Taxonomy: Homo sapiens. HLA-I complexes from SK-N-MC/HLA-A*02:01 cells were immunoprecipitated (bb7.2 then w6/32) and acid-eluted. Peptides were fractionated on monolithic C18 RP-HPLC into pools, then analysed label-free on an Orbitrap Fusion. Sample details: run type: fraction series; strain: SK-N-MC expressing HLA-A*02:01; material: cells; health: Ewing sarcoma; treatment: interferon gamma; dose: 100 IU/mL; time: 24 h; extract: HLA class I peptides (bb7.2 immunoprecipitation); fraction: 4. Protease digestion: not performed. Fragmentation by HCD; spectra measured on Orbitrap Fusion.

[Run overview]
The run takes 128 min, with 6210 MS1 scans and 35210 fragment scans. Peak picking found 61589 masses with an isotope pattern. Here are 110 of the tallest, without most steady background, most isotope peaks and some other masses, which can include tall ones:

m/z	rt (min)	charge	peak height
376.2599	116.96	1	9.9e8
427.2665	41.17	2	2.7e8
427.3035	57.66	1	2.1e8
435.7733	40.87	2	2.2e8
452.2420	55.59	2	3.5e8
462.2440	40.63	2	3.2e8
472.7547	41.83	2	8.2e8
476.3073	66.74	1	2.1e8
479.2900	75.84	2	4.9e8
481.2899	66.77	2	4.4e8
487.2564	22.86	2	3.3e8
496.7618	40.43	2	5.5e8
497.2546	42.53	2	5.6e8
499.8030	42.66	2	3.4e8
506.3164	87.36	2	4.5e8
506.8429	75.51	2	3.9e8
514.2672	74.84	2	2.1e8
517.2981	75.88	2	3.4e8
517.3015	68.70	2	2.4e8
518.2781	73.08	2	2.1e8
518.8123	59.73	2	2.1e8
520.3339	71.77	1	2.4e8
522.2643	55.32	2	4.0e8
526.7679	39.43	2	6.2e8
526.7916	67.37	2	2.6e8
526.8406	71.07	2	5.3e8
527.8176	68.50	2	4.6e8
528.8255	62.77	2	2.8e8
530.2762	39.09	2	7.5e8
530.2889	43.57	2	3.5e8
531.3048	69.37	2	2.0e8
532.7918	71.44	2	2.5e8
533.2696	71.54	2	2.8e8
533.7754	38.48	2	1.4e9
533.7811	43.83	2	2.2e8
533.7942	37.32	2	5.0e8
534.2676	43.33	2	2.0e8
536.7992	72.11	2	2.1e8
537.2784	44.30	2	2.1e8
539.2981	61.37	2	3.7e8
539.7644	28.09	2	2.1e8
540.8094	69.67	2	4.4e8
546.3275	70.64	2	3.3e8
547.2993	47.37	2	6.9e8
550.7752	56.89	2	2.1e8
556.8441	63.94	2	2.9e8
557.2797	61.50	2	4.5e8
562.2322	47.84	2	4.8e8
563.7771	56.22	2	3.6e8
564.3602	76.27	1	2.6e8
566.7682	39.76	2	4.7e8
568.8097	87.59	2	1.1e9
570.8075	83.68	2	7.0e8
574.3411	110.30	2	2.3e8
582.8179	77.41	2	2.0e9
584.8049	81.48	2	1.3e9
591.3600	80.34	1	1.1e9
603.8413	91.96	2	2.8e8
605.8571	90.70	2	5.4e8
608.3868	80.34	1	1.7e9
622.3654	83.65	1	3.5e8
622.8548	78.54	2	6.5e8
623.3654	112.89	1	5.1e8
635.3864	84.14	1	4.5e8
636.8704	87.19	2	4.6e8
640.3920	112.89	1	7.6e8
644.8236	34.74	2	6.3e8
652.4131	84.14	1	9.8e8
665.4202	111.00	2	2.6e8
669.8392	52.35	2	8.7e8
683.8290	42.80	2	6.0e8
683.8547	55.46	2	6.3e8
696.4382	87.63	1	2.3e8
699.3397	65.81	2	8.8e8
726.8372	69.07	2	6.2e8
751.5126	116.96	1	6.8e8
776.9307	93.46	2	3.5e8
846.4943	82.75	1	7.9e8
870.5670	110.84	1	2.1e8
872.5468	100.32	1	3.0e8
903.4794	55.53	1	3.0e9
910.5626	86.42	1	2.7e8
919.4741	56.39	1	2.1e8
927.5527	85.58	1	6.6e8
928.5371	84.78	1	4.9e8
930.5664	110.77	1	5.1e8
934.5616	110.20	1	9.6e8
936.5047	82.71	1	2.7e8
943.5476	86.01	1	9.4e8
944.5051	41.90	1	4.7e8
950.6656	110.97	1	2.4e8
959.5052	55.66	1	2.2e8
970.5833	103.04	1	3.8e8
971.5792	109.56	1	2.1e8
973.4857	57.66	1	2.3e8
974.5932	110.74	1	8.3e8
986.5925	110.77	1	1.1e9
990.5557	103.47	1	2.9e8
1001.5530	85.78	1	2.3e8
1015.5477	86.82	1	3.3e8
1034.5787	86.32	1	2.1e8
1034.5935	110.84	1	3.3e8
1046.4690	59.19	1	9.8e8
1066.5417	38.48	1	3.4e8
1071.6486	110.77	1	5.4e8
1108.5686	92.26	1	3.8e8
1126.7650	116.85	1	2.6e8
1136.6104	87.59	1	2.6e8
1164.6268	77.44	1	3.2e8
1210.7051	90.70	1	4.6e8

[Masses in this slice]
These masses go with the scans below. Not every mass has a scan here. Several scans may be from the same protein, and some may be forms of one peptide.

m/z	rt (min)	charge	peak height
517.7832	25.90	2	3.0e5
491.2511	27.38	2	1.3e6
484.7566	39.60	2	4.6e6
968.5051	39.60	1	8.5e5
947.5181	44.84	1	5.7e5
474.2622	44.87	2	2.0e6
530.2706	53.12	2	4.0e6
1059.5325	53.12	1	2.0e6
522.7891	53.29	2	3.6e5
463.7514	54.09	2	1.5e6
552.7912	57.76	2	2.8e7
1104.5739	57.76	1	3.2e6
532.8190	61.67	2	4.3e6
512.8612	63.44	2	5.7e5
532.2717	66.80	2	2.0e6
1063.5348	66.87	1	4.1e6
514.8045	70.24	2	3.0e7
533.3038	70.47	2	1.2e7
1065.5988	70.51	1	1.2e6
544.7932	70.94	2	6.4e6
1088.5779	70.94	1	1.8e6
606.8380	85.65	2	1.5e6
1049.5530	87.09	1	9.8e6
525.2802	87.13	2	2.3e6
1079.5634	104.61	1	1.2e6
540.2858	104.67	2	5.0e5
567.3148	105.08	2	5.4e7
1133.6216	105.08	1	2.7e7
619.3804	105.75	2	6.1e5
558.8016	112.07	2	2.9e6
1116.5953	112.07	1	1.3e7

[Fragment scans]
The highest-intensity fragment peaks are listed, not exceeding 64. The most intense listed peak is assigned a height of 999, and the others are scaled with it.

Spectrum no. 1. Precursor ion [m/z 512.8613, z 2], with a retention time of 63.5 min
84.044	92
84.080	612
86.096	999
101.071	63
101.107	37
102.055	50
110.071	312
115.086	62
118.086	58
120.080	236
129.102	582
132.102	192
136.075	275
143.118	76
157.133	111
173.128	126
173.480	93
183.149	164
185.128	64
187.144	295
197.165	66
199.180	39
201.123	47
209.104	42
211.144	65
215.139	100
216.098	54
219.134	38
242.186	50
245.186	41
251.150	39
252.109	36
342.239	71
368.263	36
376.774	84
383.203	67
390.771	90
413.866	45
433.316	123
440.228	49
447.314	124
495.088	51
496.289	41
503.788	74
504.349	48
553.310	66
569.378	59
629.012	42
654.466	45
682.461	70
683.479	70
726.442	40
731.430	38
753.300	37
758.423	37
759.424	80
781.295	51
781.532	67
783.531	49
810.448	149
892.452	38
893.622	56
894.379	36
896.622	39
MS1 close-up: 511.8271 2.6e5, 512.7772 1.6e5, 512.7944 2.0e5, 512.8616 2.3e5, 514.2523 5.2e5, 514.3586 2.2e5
Call: KLLKTVPII [99%]
Ion assignments: 132.102 y1, 245.186 y2, 342.239 y3, 783.531 y7, 896.622 y8, 242.186 b2, 683.479 b6, 390.771 b7^2+, 893.622 b8, 447.314 b8^2+, 101.107 a1, 504.349 p-NH3^2+, 84.080 imm. K-NH3, 86.096 imm. L/I

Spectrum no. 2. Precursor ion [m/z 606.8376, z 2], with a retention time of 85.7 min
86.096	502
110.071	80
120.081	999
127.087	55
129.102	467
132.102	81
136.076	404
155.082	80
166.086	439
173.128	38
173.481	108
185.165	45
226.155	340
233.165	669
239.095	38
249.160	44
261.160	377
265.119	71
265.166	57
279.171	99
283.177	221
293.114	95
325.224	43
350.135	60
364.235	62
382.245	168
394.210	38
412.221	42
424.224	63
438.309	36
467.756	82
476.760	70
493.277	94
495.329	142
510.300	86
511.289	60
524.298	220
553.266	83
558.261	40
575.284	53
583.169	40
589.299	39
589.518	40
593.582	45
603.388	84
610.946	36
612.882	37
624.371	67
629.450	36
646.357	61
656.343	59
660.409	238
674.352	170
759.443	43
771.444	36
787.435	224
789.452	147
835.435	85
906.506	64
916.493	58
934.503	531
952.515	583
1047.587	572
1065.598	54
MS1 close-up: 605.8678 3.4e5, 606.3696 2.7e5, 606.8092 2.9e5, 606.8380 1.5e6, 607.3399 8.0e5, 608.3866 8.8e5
Call: FLYEGPKVIF [99%]
Ion assignments: 166.086 y1, 279.171 y2, 603.388 y5, 660.409 y6, 789.452 y7, 952.515 y8, 476.760 y8^2+, 1065.598 y9, 261.160 b2, 424.224 b3, 553.266 b4, 835.435 b7, 934.503 b8, 467.756 b8^2+, 1047.587 b9, 524.298 b9^2+, 771.444 y7-H2O, 916.493 b8-H2O, 233.165 a2, 906.506 a8, 127.087 internal GP-CO, 155.082 internal GP, 226.155 internal PK, 265.119 internal YE-CO, 283.177 internal GPK, 293.114 internal YE, 325.224 internal PKV, 350.135 internal YEG, 382.245 internal GPKV, 412.221 internal EGPK, 438.309 internal PKVI, 86.096 imm. L/I, 120.081 imm. F, 136.076 imm. Y

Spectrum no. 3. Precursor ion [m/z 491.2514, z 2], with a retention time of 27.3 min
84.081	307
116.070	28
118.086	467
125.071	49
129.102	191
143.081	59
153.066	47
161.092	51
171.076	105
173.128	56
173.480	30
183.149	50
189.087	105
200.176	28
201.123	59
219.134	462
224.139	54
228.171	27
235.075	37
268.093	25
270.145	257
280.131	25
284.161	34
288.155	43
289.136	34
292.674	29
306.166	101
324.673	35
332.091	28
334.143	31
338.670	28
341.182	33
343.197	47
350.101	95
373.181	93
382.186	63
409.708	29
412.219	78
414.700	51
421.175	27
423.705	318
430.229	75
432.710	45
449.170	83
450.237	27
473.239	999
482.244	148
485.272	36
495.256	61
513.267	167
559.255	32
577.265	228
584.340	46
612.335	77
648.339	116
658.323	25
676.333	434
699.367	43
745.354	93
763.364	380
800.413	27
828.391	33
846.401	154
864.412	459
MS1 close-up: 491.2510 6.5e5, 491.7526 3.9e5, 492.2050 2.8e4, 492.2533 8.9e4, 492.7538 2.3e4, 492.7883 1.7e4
Call: KVDSM(+15.99)VSTV [99%]
Ion assignments: 118.086 y1, 219.134 y2, 306.166 y3, 228.171 b2, 343.197 b3, 430.229 b4, 577.265 b5, 289.136 b5^2+, 676.333 b6, 338.670 b6^2+, 763.364 b7, 382.186 b7^2+, 864.412 b8, 432.710 b8^2+, 201.123 y2-H2O, 288.155 y3-H2O, 412.219 b4-H2O, 513.267 b5-CH4SO, 559.255 b5-H2O, 280.131 b5-H2O^2+, 612.335 b6-CH4SO, 658.323 b6-H2O, 699.367 b7-CH4SO, 745.354 b7-H2O, 373.181 b7-H2O^2+, 800.413 b8-CH4SO, 846.401 b8-H2O, 423.705 b8-H2O^2+, 200.176 a2, 648.339 a6, 482.244 p-H2O^2+, 161.092 internal ST-CO, 171.076 internal ST-H2O, 189.087 internal ST, 235.075 internal SM(+15.99), 332.091 internal DSM(+15.99)-H2O, 334.143 internal SM(+15.99)V, 350.101 internal DSM(+15.99), 421.175 internal SM(+15.99)VS, 449.170 internal VDSM(+15.99), 84.081 imm. K-NH3

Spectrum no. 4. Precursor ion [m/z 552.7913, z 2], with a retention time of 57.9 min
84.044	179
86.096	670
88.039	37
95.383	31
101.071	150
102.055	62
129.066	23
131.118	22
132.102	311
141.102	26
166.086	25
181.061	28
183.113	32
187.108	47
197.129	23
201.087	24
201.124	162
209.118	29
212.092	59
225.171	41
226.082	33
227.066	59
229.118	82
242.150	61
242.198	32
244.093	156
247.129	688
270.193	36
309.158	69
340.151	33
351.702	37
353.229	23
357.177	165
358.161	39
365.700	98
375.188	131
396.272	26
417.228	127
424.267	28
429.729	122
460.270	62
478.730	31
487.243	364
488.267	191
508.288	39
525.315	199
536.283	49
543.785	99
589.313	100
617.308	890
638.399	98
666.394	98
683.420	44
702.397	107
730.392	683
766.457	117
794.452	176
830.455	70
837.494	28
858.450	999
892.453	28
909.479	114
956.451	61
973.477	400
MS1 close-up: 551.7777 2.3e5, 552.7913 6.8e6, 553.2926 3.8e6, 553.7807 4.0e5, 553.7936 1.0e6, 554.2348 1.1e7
Call: RLM(+15.99)AEIQDL [99%]
Ion assignments: 132.102 y1, 247.129 y2, 375.188 y3, 270.193 b2, 417.228 b3, 488.267 b4, 617.308 b5, 309.158 b5^2+, 730.392 b6, 365.700 b6^2+, 858.450 b7, 429.729 b7^2+, 973.477 b8, 487.243 b8^2+, 229.118 y2-H2O, 357.177 y3-H2O, 358.161 y3-NH3, 353.229 b3-CH4SO, 424.267 b4-CH4SO, 666.394 b6-CH4SO, 794.452 b7-CH4SO, 909.479 b8-CH4SO, 956.451 b8-NH3, 478.730 b8-NH3^2+, 242.198 a2, 460.270 a4, 589.313 a5, 702.397 a6, 830.455 a7, 543.785 p-H2O^2+, 201.087 internal AE, 242.150 internal IQ, 244.093 internal QD, 84.044 imm. E-H2O, 86.096 imm. L/I, 88.039 imm. D, 101.071 imm. Q, 102.055 imm. E

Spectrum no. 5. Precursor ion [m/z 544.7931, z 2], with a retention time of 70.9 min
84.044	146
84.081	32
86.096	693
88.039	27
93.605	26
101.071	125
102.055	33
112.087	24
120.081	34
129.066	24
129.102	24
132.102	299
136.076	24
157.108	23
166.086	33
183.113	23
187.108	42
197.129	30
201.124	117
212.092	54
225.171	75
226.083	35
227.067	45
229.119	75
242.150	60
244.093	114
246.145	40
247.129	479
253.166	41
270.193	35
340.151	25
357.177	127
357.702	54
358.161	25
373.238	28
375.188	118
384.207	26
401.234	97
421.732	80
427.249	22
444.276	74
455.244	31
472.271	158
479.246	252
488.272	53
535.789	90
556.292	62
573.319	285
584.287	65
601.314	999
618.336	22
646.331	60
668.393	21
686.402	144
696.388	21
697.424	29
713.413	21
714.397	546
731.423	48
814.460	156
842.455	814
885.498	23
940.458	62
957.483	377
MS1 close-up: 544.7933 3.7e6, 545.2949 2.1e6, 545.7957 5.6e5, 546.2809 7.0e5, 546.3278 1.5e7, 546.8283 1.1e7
Against scan 4, this peptide measures about 16.00 Da lighter. Recurring here: that scan's b2, y1, y2 and y3. Shifted by that mass, divided by the ion's charge: that scan's b3 to 401.234, b4 to 472.271, b5 to 601.314, b6 to 714.397, b6^2+ to 357.702.
Call: RLMAEIQDL [99%]
Ion assignments: 132.102 y1, 247.129 y2, 375.188 y3, 488.272 y4, 270.193 b2, 401.234 b3, 472.271 b4, 601.314 b5, 714.397 b6, 357.702 b6^2+, 842.455 b7, 421.732 b7^2+, 957.483 b8, 479.246 b8^2+, 229.119 y2-H2O, 357.177 y3-H2O, 358.161 y3-NH3, 253.166 b2-NH3, 384.207 b3-NH3, 455.244 b4-NH3, 584.287 b5-NH3, 696.388 b6-H2O, 940.458 b8-NH3, 373.238 a3, 444.276 a4, 573.319 a5, 686.402 a6, 814.460 a7, 535.789 p-H2O^2+, 242.150 internal IQ, 244.093 internal QD, 84.044 imm. E-H2O, 86.096 imm. L/I, 88.039 imm. D, 101.071 imm. Q, 102.055 imm. E, 112.087 imm. R-NH3

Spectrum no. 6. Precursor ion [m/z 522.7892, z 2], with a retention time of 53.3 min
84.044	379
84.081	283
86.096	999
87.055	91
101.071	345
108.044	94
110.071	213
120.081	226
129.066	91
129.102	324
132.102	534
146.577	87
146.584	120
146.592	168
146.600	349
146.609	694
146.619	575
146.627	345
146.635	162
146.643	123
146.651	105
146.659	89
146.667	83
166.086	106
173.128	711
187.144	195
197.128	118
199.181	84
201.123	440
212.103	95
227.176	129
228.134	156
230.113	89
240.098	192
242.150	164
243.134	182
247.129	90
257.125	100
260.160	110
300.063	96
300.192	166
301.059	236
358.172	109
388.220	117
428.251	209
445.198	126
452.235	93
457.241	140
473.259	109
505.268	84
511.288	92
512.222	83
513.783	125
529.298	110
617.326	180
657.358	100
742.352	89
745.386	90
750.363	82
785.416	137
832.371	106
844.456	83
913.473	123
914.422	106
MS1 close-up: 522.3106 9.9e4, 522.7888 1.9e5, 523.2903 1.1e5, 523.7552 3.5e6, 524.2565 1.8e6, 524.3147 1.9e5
Call: SLVQTQQQL [99%]
Ion assignments: 132.102 y1, 260.160 y2, 388.220 y3, 617.326 y5, 745.386 y6, 844.456 y7, 201.123 b2, 300.192 b3, 428.251 b4, 529.298 b5, 657.358 b6, 785.416 b7, 913.473 b8, 242.150 y2-H2O, 243.134 y2-NH3, 511.288 b5-H2O, 173.128 a2, 513.783 p-H2O^2+, 358.172 internal QTQ, 457.241 internal VQTQ, 84.044 imm. Q-NH3, 86.096 imm. L/I, 101.071 imm. Q

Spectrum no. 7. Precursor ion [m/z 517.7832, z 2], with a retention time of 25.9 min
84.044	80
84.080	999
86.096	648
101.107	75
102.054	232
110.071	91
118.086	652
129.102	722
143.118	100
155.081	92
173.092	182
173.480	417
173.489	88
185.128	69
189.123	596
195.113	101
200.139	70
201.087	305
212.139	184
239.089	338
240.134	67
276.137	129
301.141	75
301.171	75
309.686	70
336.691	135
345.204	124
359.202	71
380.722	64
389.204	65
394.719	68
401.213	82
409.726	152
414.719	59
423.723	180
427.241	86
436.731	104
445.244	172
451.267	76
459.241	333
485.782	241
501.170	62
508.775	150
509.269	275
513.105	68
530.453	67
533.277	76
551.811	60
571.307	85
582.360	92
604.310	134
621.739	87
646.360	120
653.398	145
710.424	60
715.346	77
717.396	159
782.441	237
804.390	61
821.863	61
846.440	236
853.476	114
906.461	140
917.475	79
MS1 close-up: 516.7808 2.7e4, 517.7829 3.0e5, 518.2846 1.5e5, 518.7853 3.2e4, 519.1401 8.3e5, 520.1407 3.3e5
Call: not identified

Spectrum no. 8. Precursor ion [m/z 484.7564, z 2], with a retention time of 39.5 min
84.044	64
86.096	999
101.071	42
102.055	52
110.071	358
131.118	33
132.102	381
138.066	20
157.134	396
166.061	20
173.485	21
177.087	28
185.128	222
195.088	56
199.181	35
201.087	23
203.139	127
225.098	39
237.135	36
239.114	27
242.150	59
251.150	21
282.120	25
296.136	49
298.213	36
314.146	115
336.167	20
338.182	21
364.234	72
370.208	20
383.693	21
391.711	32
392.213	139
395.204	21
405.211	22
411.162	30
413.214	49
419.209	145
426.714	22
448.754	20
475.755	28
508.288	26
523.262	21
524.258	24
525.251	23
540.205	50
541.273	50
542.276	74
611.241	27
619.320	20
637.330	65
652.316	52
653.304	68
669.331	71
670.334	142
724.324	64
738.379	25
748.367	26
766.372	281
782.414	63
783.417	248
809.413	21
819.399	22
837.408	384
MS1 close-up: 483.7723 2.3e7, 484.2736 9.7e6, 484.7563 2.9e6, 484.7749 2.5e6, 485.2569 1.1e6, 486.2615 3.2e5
Call: ILHGSEEAL [99%]
Ion assignments: 132.102 y1, 203.139 y2, 364.234 b3, 508.288 b5, 637.330 b6, 766.372 b7, 383.693 b7^2+, 837.408 b8, 419.209 b8^2+, 724.324 y7-H2O, 619.320 b6-H2O, 748.367 b7-H2O, 819.399 b8-H2O, 199.181 a2, 738.379 a7, 809.413 a8, 475.755 p-H2O^2+, 195.088 internal HG, 201.087 internal EA, 251.150 internal LH, 282.120 internal HGS, 395.204 internal LHGS, 411.162 internal HGSE, 84.044 imm. E-H2O, 86.096 imm. L/I, 102.055 imm. E, 110.071 imm. H
Likely co-fragmented peptide: ALLQQVHSA (2+), giving 177.087 y2, 185.128 b2, 298.213 b3, 314.146 y3, 413.214 y4, 541.273 y5, 669.331 y6, 782.414 y7

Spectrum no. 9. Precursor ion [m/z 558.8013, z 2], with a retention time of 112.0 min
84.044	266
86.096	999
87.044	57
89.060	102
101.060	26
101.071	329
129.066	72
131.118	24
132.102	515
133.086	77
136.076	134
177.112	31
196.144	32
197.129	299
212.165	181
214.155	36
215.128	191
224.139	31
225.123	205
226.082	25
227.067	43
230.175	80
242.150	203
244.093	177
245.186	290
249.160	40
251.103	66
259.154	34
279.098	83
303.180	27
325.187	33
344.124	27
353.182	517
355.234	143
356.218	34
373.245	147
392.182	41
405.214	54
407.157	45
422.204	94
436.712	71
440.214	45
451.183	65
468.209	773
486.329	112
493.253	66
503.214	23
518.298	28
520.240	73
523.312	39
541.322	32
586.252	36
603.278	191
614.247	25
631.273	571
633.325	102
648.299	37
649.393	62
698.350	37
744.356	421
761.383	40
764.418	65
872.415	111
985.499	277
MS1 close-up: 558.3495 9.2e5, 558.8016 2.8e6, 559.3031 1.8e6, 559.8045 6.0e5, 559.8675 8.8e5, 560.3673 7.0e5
Call: (-17.03)-QLQDYIQLL [99%]
Ion assignments: 132.102 y1, 245.186 y2, 373.245 y3, 486.329 y4, 649.393 y5, 764.418 y6, 225.123 b2, 353.182 b3, 468.209 b4, 631.273 b5, 744.356 b6, 872.415 b7, 985.499 b8, 355.234 y3-H2O, 356.218 y3-NH3, 451.183 b4-NH3, 614.247 b5-NH3, 84.044 a1, 197.129 a2, 325.187 a3, 440.214 a4, 603.278 a5, 214.155 internal LQ-CO, 242.150 internal LQ, 244.093 internal QD, 251.103 internal DY-CO, 279.098 internal DY, 392.182 internal DYI, 405.214 internal YIQ, 407.157 internal QDY, 518.298 internal YIQL, 520.240 internal LQDY, 86.096 imm. L/I, 101.071 imm. Q, 136.076 imm. Y

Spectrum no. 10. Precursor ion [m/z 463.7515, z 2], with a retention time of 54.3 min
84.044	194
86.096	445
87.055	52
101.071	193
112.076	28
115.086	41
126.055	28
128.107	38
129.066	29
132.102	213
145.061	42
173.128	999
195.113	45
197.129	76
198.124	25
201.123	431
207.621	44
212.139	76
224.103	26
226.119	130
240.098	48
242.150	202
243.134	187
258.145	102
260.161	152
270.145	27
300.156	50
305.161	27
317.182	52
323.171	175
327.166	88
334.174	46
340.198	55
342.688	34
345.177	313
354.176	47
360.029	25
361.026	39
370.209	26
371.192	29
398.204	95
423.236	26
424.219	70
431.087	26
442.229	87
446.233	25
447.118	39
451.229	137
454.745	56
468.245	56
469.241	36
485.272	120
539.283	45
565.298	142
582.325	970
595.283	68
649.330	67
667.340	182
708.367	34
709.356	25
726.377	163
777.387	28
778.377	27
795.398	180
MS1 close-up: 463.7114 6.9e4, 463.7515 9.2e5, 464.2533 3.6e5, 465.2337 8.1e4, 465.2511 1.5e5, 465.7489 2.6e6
Call: SLGSPPQQL [99%]
Ion assignments: 132.102 y1, 260.161 y2, 485.272 y4, 582.325 y5, 726.377 y7, 201.123 b2, 258.145 b3, 345.177 b4, 442.229 b5, 539.283 b6, 667.340 b7, 795.398 b8, 242.150 y2-H2O, 243.134 y2-NH3, 370.209 y3-H2O, 371.192 y3-NH3, 468.245 y4-NH3, 565.298 y5-NH3, 708.367 y7-H2O, 709.356 y7-NH3, 327.166 b4-H2O, 424.219 b5-H2O, 649.330 b7-H2O, 777.387 b8-H2O, 778.377 b8-NH3, 173.128 a2, 317.182 a4, 454.745 p-H2O^2+, 145.061 internal GS, 195.113 internal PP, 198.124 internal PQ-CO, 226.119 internal PQ, 323.171 internal PPQ, 354.176 internal PQQ, 451.229 internal PPQQ, 84.044 imm. Q-NH3, 86.096 imm. L/I, 101.071 imm. Q

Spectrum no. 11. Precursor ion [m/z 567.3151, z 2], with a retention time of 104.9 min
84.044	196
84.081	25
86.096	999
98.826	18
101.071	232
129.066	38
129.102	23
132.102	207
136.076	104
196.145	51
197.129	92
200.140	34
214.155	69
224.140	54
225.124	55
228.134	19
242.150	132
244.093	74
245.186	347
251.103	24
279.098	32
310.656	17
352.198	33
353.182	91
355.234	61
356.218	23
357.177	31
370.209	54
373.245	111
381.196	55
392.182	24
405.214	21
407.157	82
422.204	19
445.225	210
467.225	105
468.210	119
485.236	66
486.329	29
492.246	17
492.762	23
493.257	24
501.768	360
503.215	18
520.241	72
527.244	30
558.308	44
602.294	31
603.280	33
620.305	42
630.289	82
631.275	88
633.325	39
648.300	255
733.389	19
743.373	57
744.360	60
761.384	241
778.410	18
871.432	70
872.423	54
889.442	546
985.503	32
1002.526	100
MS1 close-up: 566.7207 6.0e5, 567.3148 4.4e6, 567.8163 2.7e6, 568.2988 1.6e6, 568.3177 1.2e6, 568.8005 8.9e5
Against scan 9, this peptide measures about 17.03 Da heavier. The peaks in common include that scan's y1, y2, y3 and y4. Moved by the same mass: scan 9's b2 to 242.150, b3 to 370.209, b4 to 485.236, b5 to 648.300, b6 to 761.384.
Call: QLQDYIQLL [99%]
Ion assignments: 132.102 y1, 245.186 y2, 373.245 y3, 486.329 y4, 242.150 b2, 370.209 b3, 485.236 b4, 648.300 b5, 761.384 b6, 889.442 b7, 1002.526 b8, 355.234 y3-H2O, 356.218 y3-NH3, 224.140 b2-H2O, 225.124 b2-NH3, 352.198 b3-H2O, 353.182 b3-NH3, 467.225 b4-H2O, 468.210 b4-NH3, 630.289 b5-H2O, 631.275 b5-NH3, 743.373 b6-H2O, 744.360 b6-NH3, 871.432 b7-H2O, 872.423 b7-NH3, 985.503 b8-NH3, 101.071 a1, 214.155 a2, 620.305 a5, 733.389 a6, 558.308 p-H2O^2+, 244.093 internal QD, 251.103 internal DY-CO, 279.098 internal DY, 357.177 internal LQD, 392.182 internal DYI, 405.214 internal YIQ, 407.157 internal QDY, 520.241 internal LQDY, 84.044 imm. Q-NH3, 86.096 imm. L/I, 136.076 imm. Y

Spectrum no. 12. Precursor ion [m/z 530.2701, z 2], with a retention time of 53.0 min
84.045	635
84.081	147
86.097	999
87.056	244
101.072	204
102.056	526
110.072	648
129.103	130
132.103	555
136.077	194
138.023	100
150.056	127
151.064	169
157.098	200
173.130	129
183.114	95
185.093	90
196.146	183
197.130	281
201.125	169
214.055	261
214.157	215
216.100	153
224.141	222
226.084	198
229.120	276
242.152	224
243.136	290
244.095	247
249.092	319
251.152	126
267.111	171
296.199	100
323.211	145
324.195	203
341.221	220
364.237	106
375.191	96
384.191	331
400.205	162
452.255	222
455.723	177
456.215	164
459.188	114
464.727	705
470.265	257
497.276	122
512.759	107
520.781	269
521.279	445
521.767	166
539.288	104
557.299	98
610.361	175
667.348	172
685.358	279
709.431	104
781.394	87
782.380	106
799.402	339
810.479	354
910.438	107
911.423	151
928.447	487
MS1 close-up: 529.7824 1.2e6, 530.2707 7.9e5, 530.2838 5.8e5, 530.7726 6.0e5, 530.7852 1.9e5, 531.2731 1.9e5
Call: QLVESQNEL [99%]
Ion assignments: 132.103 y1, 375.191 y3, 242.152 b2, 341.221 b3, 470.265 b4, 557.299 b5, 685.358 b6, 799.402 b7, 928.447 b8, 243.136 y2-H2O, 224.141 b2-H2O, 323.211 b3-H2O, 324.195 b3-NH3, 452.255 b4-H2O, 539.288 b5-H2O, 667.348 b6-H2O, 781.394 b7-H2O, 782.380 b7-NH3, 910.438 b8-H2O, 911.423 b8-NH3, 101.072 a1, 214.157 a2, 459.188 internal ESQN, 84.045 imm. E-H2O, 86.097 imm. L/I, 87.056 imm. N, 102.056 imm. E
Likely co-fragmented peptide: TM(+15.99)TVLLHEV (2+), giving 249.092 b2, 384.191 y3, 497.276 y4, 610.361 y5, 709.431 y6, 810.479 y7

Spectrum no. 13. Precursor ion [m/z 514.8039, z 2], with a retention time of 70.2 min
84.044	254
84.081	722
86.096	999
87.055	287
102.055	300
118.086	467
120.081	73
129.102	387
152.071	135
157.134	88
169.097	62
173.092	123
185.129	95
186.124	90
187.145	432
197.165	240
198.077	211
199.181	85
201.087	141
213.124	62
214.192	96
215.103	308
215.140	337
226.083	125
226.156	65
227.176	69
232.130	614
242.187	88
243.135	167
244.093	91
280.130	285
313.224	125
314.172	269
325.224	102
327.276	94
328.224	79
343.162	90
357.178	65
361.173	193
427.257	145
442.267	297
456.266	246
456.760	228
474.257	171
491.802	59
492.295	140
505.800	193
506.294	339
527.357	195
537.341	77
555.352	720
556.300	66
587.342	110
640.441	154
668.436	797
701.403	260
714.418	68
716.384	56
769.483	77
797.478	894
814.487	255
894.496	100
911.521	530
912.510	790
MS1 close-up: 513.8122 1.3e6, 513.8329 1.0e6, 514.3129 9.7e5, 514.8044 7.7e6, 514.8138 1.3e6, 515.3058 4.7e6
Call: KIAELLENV [99%]
Ion assignments: 118.086 y1, 232.130 y2, 361.173 y3, 474.257 y4, 587.342 y5, 716.384 y6, 242.187 b2, 313.224 b3, 442.267 b4, 555.352 b5, 668.436 b6, 797.478 b7, 911.521 b8, 456.266 b8^2+, 215.103 y2-NH3, 343.162 y3-H2O, 213.124 b4-NH3^2+, 537.341 b5-H2O, 894.496 b8-NH3, 214.192 a2, 527.357 a5, 640.441 a6, 769.483 a7, 505.800 p-H2O^2+, 506.294 p-NH3^2+, 157.134 internal IA-CO, 173.092 internal AE-CO, 185.129 internal IA, 199.181 internal LL-CO, 201.087 internal AE, 215.140 internal EL-CO, 226.083 internal EN-H2O, 227.176 internal LL, 243.135 internal EL, 244.093 internal EN, 314.172 internal IAE, 357.178 internal LEN, 427.257 internal IAEL, 84.044 imm. E-H2O, 84.081 imm. K-NH3, 86.096 imm. L/I, 87.055 imm. N, 102.055 imm. E

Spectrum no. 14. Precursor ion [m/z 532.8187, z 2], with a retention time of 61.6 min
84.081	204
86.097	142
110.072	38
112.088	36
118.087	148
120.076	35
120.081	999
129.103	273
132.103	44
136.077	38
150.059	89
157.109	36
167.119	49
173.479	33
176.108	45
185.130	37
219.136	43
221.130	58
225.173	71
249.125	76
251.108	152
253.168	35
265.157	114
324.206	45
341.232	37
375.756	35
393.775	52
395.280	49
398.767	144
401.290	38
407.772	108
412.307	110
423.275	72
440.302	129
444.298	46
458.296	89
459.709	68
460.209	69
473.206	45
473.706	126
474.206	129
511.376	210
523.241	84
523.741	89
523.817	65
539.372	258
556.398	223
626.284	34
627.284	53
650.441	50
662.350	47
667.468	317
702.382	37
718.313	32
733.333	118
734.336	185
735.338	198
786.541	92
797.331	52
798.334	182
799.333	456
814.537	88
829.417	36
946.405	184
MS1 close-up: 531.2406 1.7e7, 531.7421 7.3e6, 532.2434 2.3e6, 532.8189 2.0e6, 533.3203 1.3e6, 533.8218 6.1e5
Call: RLAVVKFTM [99%]
Ion assignments: 150.059 y1, 251.108 y2, 341.232 b3, 440.302 b4, 539.372 b5, 667.468 b6, 814.537 b7, 407.772 b7^2+, 458.296 b8^2+, 253.168 b2-NH3, 324.206 b3-NH3, 423.275 b4-NH3, 650.441 b6-NH3, 398.767 b7-H2O^2+, 412.307 a4, 511.376 a5, 786.541 a7, 523.817 p-H2O^2+, 84.081 imm. K-NH3, 86.097 imm. L/I, 112.088 imm. R-NH3, 120.081 imm. F

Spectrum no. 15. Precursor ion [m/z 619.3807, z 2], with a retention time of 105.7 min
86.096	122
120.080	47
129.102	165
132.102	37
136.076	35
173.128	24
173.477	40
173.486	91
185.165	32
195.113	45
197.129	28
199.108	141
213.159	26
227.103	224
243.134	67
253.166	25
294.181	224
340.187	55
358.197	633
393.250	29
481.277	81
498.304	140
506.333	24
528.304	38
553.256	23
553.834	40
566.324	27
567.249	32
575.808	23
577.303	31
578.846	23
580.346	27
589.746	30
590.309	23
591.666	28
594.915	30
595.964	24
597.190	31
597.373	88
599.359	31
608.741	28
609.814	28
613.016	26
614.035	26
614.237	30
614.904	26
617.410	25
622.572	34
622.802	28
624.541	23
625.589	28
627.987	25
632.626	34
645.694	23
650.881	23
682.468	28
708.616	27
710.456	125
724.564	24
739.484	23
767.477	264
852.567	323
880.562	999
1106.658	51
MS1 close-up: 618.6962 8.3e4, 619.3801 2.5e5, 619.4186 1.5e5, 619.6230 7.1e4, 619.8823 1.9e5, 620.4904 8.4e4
Call: RLLDVIGLPEL [99%]
Ion assignments: 132.102 y1, 358.197 y3, 528.304 y5, 498.304 b4, 597.373 b5, 710.456 b6, 767.477 b7, 880.562 b8, 1106.658 b10, 553.834 b10^2+, 243.134 y2-H2O, 340.187 y3-H2O, 253.166 b2-NH3, 481.277 b4-NH3, 580.346 b5-NH3, 739.484 a7, 852.567 a8, 185.165 internal VI-CO, 199.108 internal PE-CO, 213.159 internal VI, 227.103 internal PE, 86.096 imm. L/I

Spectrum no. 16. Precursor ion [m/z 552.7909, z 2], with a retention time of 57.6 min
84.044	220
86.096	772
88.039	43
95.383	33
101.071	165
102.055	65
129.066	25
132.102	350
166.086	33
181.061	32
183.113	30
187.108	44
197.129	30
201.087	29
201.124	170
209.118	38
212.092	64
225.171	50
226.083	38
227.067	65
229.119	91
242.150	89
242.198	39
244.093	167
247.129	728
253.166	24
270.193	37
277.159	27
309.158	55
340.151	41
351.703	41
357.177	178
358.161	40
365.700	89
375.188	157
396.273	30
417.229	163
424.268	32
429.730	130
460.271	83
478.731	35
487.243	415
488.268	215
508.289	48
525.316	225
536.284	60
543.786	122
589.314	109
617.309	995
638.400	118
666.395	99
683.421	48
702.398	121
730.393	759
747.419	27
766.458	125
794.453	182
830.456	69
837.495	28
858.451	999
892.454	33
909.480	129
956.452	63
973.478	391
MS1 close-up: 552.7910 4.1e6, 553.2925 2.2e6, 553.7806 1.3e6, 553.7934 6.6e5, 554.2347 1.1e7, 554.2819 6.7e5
The same precursor as scan 4 and at about the same time. Recurring here: scan 4's b6^2+, b7, b7^2+, b8, b8^2+, y1, y2 and y3.
Call: RLM(+15.99)AEIQDL [99%]
Ion assignments: 132.102 y1, 247.129 y2, 375.188 y3, 270.193 b2, 417.229 b3, 488.268 b4, 617.309 b5, 309.158 b5^2+, 730.393 b6, 365.700 b6^2+, 858.451 b7, 429.730 b7^2+, 973.478 b8, 487.243 b8^2+, 229.119 y2-H2O, 357.177 y3-H2O, 358.161 y3-NH3, 253.166 b2-NH3, 424.268 b4-CH4SO, 666.395 b6-CH4SO, 794.453 b7-CH4SO, 909.480 b8-CH4SO, 956.452 b8-NH3, 478.731 b8-NH3^2+, 242.198 a2, 460.271 a4, 589.314 a5, 702.398 a6, 830.456 a7, 543.786 p-H2O^2+, 201.087 internal AE, 242.150 internal IQ, 244.093 internal QD, 84.044 imm. E-H2O, 86.096 imm. L/I, 88.039 imm. D, 101.071 imm. Q, 102.055 imm. E

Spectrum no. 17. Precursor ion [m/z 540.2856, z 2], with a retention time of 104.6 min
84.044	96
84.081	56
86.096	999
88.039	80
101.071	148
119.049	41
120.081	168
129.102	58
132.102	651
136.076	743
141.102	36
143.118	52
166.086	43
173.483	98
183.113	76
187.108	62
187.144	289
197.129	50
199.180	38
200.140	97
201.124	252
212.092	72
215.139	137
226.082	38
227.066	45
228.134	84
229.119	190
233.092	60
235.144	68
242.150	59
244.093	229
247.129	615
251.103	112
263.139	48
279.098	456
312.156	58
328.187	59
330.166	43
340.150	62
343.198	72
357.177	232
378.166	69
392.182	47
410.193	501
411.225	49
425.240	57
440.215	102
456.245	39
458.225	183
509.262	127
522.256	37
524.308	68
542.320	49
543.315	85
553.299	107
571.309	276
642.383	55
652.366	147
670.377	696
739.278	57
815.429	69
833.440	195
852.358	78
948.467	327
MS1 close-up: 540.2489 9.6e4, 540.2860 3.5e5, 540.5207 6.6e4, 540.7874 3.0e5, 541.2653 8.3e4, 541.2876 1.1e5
Call: TLQDLVYDL [99%]
Ion assignments: 132.102 y1, 247.129 y2, 410.193 y3, 509.262 y4, 215.139 b2, 343.198 b3, 458.225 b4, 571.309 b5, 670.377 b6, 833.440 b7, 948.467 b8, 229.119 y2-H2O, 392.182 y3-H2O, 197.129 b2-H2O, 440.215 b4-H2O, 553.299 b5-H2O, 652.366 b6-H2O, 815.429 b7-H2O, 187.144 a2, 543.315 a5, 642.383 a6, 235.144 internal VY-CO, 242.150 internal LQ, 244.093 internal QD, 251.103 internal YD-CO, 263.139 internal VY, 279.098 internal YD, 328.187 internal DLV, 357.177 internal LQD, 378.166 internal VYD, 456.245 internal QDLV, 84.044 imm. Q-NH3, 86.096 imm. L/I, 88.039 imm. D, 101.071 imm. Q, 136.076 imm. Y

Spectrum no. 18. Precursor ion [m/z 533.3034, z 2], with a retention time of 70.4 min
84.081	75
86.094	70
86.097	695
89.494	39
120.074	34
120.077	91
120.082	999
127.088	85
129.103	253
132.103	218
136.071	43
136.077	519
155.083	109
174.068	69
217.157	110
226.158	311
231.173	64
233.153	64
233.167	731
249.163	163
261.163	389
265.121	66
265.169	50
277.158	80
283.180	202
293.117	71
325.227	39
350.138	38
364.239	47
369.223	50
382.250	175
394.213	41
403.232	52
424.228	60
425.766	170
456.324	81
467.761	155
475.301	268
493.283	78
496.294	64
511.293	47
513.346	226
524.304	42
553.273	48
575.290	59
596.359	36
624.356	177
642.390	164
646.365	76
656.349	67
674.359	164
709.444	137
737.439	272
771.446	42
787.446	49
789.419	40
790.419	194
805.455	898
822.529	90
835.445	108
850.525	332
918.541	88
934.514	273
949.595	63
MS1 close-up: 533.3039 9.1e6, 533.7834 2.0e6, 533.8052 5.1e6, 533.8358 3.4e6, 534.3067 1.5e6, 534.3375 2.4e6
Compared with scan 2, this peptide measures about 147.07 Da lighter. The peaks in common include scan 2's b2, b3, b4, b7, b8 and b8^2+. Shifted by that mass: that scan's y2 to 132.103 (y1 here), y5 to 456.324 (y4 here), y6 to 513.346 (y5 here), y7 to 642.390 (y6 here), y8 to 805.455 (y7 here).
Call: FLYEGPKVI [99%]
Ion assignments: 132.103 y1, 231.173 y2, 456.324 y4, 513.346 y5, 642.390 y6, 805.455 y7, 403.232 y7^2+, 918.541 y8, 261.163 b2, 424.228 b3, 553.273 b4, 835.445 b7, 934.514 b8, 467.761 b8^2+, 787.446 y7-H2O, 233.167 a2, 524.304 p-H2O^2+, 127.088 internal GP-CO, 155.083 internal GP, 226.158 internal PK, 249.163 internal LY-CO, 265.121 internal YE-CO, 277.158 internal LY, 283.180 internal GPK, 293.117 internal YE, 325.227 internal PKV, 350.138 internal YEG, 382.250 internal GPKV, 84.081 imm. K-NH3, 86.097 imm. L/I, 120.082 imm. F, 136.077 imm. Y

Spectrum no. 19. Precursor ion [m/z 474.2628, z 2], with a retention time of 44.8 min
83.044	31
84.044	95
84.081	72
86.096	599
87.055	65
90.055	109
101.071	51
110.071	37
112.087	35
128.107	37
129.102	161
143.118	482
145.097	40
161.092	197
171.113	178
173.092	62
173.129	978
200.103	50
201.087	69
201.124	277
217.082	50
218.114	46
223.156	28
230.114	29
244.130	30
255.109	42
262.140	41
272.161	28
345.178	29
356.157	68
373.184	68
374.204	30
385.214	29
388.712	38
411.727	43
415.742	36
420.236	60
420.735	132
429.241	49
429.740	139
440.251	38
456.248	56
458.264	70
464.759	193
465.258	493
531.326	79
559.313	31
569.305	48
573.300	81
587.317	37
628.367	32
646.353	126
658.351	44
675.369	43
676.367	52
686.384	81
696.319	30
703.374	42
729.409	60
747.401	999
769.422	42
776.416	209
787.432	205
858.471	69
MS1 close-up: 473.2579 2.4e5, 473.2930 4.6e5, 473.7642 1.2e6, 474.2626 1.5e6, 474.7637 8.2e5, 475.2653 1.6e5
Call: SLTDRITAA [99%]
Ion assignments: 90.055 y1, 161.092 y2, 262.140 y3, 531.326 y5, 646.353 y6, 747.401 y7, 374.204 y7^2+, 201.124 b2, 573.300 b5, 686.384 b6, 787.432 b7, 858.471 b8, 429.740 b8^2+, 244.130 y3-H2O, 769.422 b7-H2O, 385.214 b7-H2O^2+, 420.735 b8-H2O^2+, 173.129 a2, 465.258 p-H2O^2+, 145.097 internal TA-CO, 173.092 internal TA, 217.082 internal TD, 373.184 internal TDR, 86.096 imm. L/I, 112.087 imm. R-NH3

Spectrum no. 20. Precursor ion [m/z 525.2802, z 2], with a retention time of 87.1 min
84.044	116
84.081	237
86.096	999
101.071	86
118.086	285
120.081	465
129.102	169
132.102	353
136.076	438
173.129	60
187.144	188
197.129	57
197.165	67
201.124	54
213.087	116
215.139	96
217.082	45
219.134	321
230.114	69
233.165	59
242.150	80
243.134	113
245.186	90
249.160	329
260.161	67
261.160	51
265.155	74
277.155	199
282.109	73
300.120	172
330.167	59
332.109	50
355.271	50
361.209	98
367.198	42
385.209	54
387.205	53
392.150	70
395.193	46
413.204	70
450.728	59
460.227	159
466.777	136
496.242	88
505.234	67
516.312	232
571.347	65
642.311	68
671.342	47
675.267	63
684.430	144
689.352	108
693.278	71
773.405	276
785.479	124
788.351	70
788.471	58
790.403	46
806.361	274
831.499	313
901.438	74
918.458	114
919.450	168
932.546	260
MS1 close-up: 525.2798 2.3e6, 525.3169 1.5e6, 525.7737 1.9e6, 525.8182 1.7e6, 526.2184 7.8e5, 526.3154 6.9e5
Call: YLPDSLTQL [95%]
Ion assignments: 132.102 y1, 260.161 y2, 361.209 y3, 773.405 y7, 277.155 b2, 689.352 b6, 790.403 b7, 918.458 b8, 242.150 y2-H2O, 243.134 y2-NH3, 671.342 b6-H2O, 901.438 b8-NH3, 249.160 a2, 282.109 internal PDS-H2O, 300.120 internal PDS, 413.204 internal LPDS, 642.311 internal PDSLTQ, 84.044 imm. Q-NH3, 86.096 imm. L/I, 101.071 imm. Q, 136.076 imm. Y
Likely co-fragmented peptide: KILSELFTV (2+), giving 118.086 y1, 219.134 y2, 355.271 b3, 571.347 b5, 684.430 b6, 831.499 b7, 932.546 b8

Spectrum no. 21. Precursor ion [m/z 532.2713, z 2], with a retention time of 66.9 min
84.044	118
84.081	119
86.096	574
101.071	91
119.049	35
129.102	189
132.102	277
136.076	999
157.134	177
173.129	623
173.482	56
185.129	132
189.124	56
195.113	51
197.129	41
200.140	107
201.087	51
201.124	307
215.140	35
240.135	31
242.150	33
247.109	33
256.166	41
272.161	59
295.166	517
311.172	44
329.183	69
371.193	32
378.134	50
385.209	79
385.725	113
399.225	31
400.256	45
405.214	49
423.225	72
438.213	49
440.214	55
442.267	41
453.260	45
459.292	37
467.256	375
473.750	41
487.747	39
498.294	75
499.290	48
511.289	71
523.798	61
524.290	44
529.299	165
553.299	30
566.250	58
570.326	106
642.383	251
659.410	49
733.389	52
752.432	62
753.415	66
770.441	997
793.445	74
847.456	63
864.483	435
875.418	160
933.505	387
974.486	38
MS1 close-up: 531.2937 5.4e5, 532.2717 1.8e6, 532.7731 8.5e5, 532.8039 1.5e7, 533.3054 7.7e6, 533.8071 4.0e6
Call: ALAEITEM(+15.99)VA [90%]
Ion assignments: 189.124 y2, 566.250 y5, 185.129 b2, 256.166 b3, 385.209 b4, 498.294 b5, 875.418 b8, 974.486 b9, 157.134 a2, 84.044 imm. E-H2O, 86.096 imm. L/I
Likely co-fragmented peptide: SLAKEIQYL (2+), giving 132.102 y1, 201.124 b2, 272.161 b3, 295.166 y2, 400.256 b4, 423.225 y3, 529.299 b5, 642.383 b6, 770.441 b7, 793.445 y6, 864.483 y7, 933.505 b8

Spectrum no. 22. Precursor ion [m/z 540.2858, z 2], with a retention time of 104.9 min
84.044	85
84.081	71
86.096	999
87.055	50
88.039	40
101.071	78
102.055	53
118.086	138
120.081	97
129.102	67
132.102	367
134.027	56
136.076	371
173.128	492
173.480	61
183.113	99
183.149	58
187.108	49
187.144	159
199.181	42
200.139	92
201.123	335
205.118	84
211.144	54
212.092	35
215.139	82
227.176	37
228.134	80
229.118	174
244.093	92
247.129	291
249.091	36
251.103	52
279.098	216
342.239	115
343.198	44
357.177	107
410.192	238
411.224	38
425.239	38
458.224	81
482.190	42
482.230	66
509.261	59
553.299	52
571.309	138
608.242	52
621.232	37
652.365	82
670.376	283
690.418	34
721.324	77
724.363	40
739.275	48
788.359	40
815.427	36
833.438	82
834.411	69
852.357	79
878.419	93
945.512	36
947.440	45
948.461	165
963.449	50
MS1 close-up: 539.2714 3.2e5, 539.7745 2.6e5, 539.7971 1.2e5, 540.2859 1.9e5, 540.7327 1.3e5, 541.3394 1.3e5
Same precursor as scan 17 and at about the same time. The peaks in common include that scan's b5, b6, b7, b8, y1, y2, y3 and y4.
Call: TLQDLVYDL [99%]
Ion assignments: 132.102 y1, 247.129 y2, 410.192 y3, 509.261 y4, 215.139 b2, 343.198 b3, 458.224 b4, 571.309 b5, 670.376 b6, 833.438 b7, 948.461 b8, 229.118 y2-H2O, 553.299 b5-H2O, 652.365 b6-H2O, 815.427 b7-H2O, 187.144 a2, 244.093 internal QD, 251.103 internal YD-CO, 279.098 internal YD, 357.177 internal LQD, 84.044 imm. Q-NH3, 86.096 imm. L/I, 88.039 imm. D, 101.071 imm. Q, 136.076 imm. Y
Likely co-fragmented peptide: TM(+15.99)MLDILEV (2+), giving 118.086 y1, 249.091 b2, 608.242 b5, 721.324 b6, 834.411 b7, 963.449 b8

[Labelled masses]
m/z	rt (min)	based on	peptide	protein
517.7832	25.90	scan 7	unlabelled	-
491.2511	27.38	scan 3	KVDSM(+15.99)VSTV	ATR
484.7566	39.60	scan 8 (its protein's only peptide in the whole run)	ILHGSEEAL	STAG1 (rests on one peptide)
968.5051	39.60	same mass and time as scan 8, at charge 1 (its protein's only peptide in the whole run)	ILHGSEEAL	STAG1 (rests on one peptide)
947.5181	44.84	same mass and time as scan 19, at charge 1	SLTDRITAA	PICALM
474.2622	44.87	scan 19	SLTDRITAA	PICALM
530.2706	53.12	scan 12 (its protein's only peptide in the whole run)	QLVESQNEL	SPDL1 (rests on one peptide)
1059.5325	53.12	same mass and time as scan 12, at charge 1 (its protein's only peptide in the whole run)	QLVESQNEL	SPDL1 (rests on one peptide)
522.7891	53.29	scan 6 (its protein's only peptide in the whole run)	SLVQTQQQL	SNX2 (rests on one peptide)
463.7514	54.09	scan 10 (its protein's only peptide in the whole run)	SLGSPPQQL	NKX6-1 (rests on one peptide)
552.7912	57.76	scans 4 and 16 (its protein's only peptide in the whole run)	RLM(+15.99)AEIQDL	THOC5 (rests on one peptide)
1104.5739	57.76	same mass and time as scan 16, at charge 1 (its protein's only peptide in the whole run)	RLM(+15.99)AEIQDL	THOC5 (rests on one peptide)
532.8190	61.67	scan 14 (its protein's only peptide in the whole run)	RLAVVKFTM	TXNL1 (rests on one peptide)
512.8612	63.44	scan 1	KLLKTVPII	PICALM
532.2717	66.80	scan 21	ALAEITEM(+15.99)VA	FARP1
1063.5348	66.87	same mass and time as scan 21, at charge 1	ALAEITEM(+15.99)VA	FARP1
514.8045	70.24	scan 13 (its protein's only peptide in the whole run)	KIAELLENV	USP10 (rests on one peptide)
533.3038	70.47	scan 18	FLYEGPKVI	TBC1D2B
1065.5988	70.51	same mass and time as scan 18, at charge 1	FLYEGPKVI	TBC1D2B
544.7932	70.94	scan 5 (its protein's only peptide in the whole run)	RLMAEIQDL	THOC5 (rests on one peptide)
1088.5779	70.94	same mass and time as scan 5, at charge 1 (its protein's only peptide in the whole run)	RLMAEIQDL	THOC5 (rests on one peptide)
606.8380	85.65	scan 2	FLYEGPKVIF	TBC1D2B
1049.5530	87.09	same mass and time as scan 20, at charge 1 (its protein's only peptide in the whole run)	YLPDSLTQL	LRRC1 (rests on one peptide)
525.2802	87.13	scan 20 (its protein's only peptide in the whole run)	YLPDSLTQL	LRRC1 (rests on one peptide)
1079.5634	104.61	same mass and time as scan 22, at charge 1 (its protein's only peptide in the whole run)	TLQDLVYDL	ACVR1B (rests on one peptide)
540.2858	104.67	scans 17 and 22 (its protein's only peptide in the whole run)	TLQDLVYDL	ACVR1B (rests on one peptide)
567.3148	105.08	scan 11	QLQDYIQLL	NUP160
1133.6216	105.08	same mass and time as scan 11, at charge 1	QLQDYIQLL	NUP160
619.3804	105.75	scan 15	RLLDVIGLPEL	NUP160
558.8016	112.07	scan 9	(-17.03)-QLQDYIQLL	NUP160
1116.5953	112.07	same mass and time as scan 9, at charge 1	(-17.03)-QLQDYIQLL	NUP160

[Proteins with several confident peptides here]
- Scans 1 and 19: 2 peptides of Phosphatidylinositol-binding clathrin assembly protein (PICALM, Q13492). These scans cover residues 5-13 and 163-171 of its 652 residues.
- Scans 2 and 18: 2 peptides of TBC1 domain family member 2B (TBC1D2B, Q9UPU7). These scans cover residues 852-861 of its 963 residues.
- Scans 9, 11 and 15: 2 peptides of Nuclear pore complex protein Nup160 (NUP160, Q12769). These scans cover residues 890-898 and 968-978 of its 1436 residues.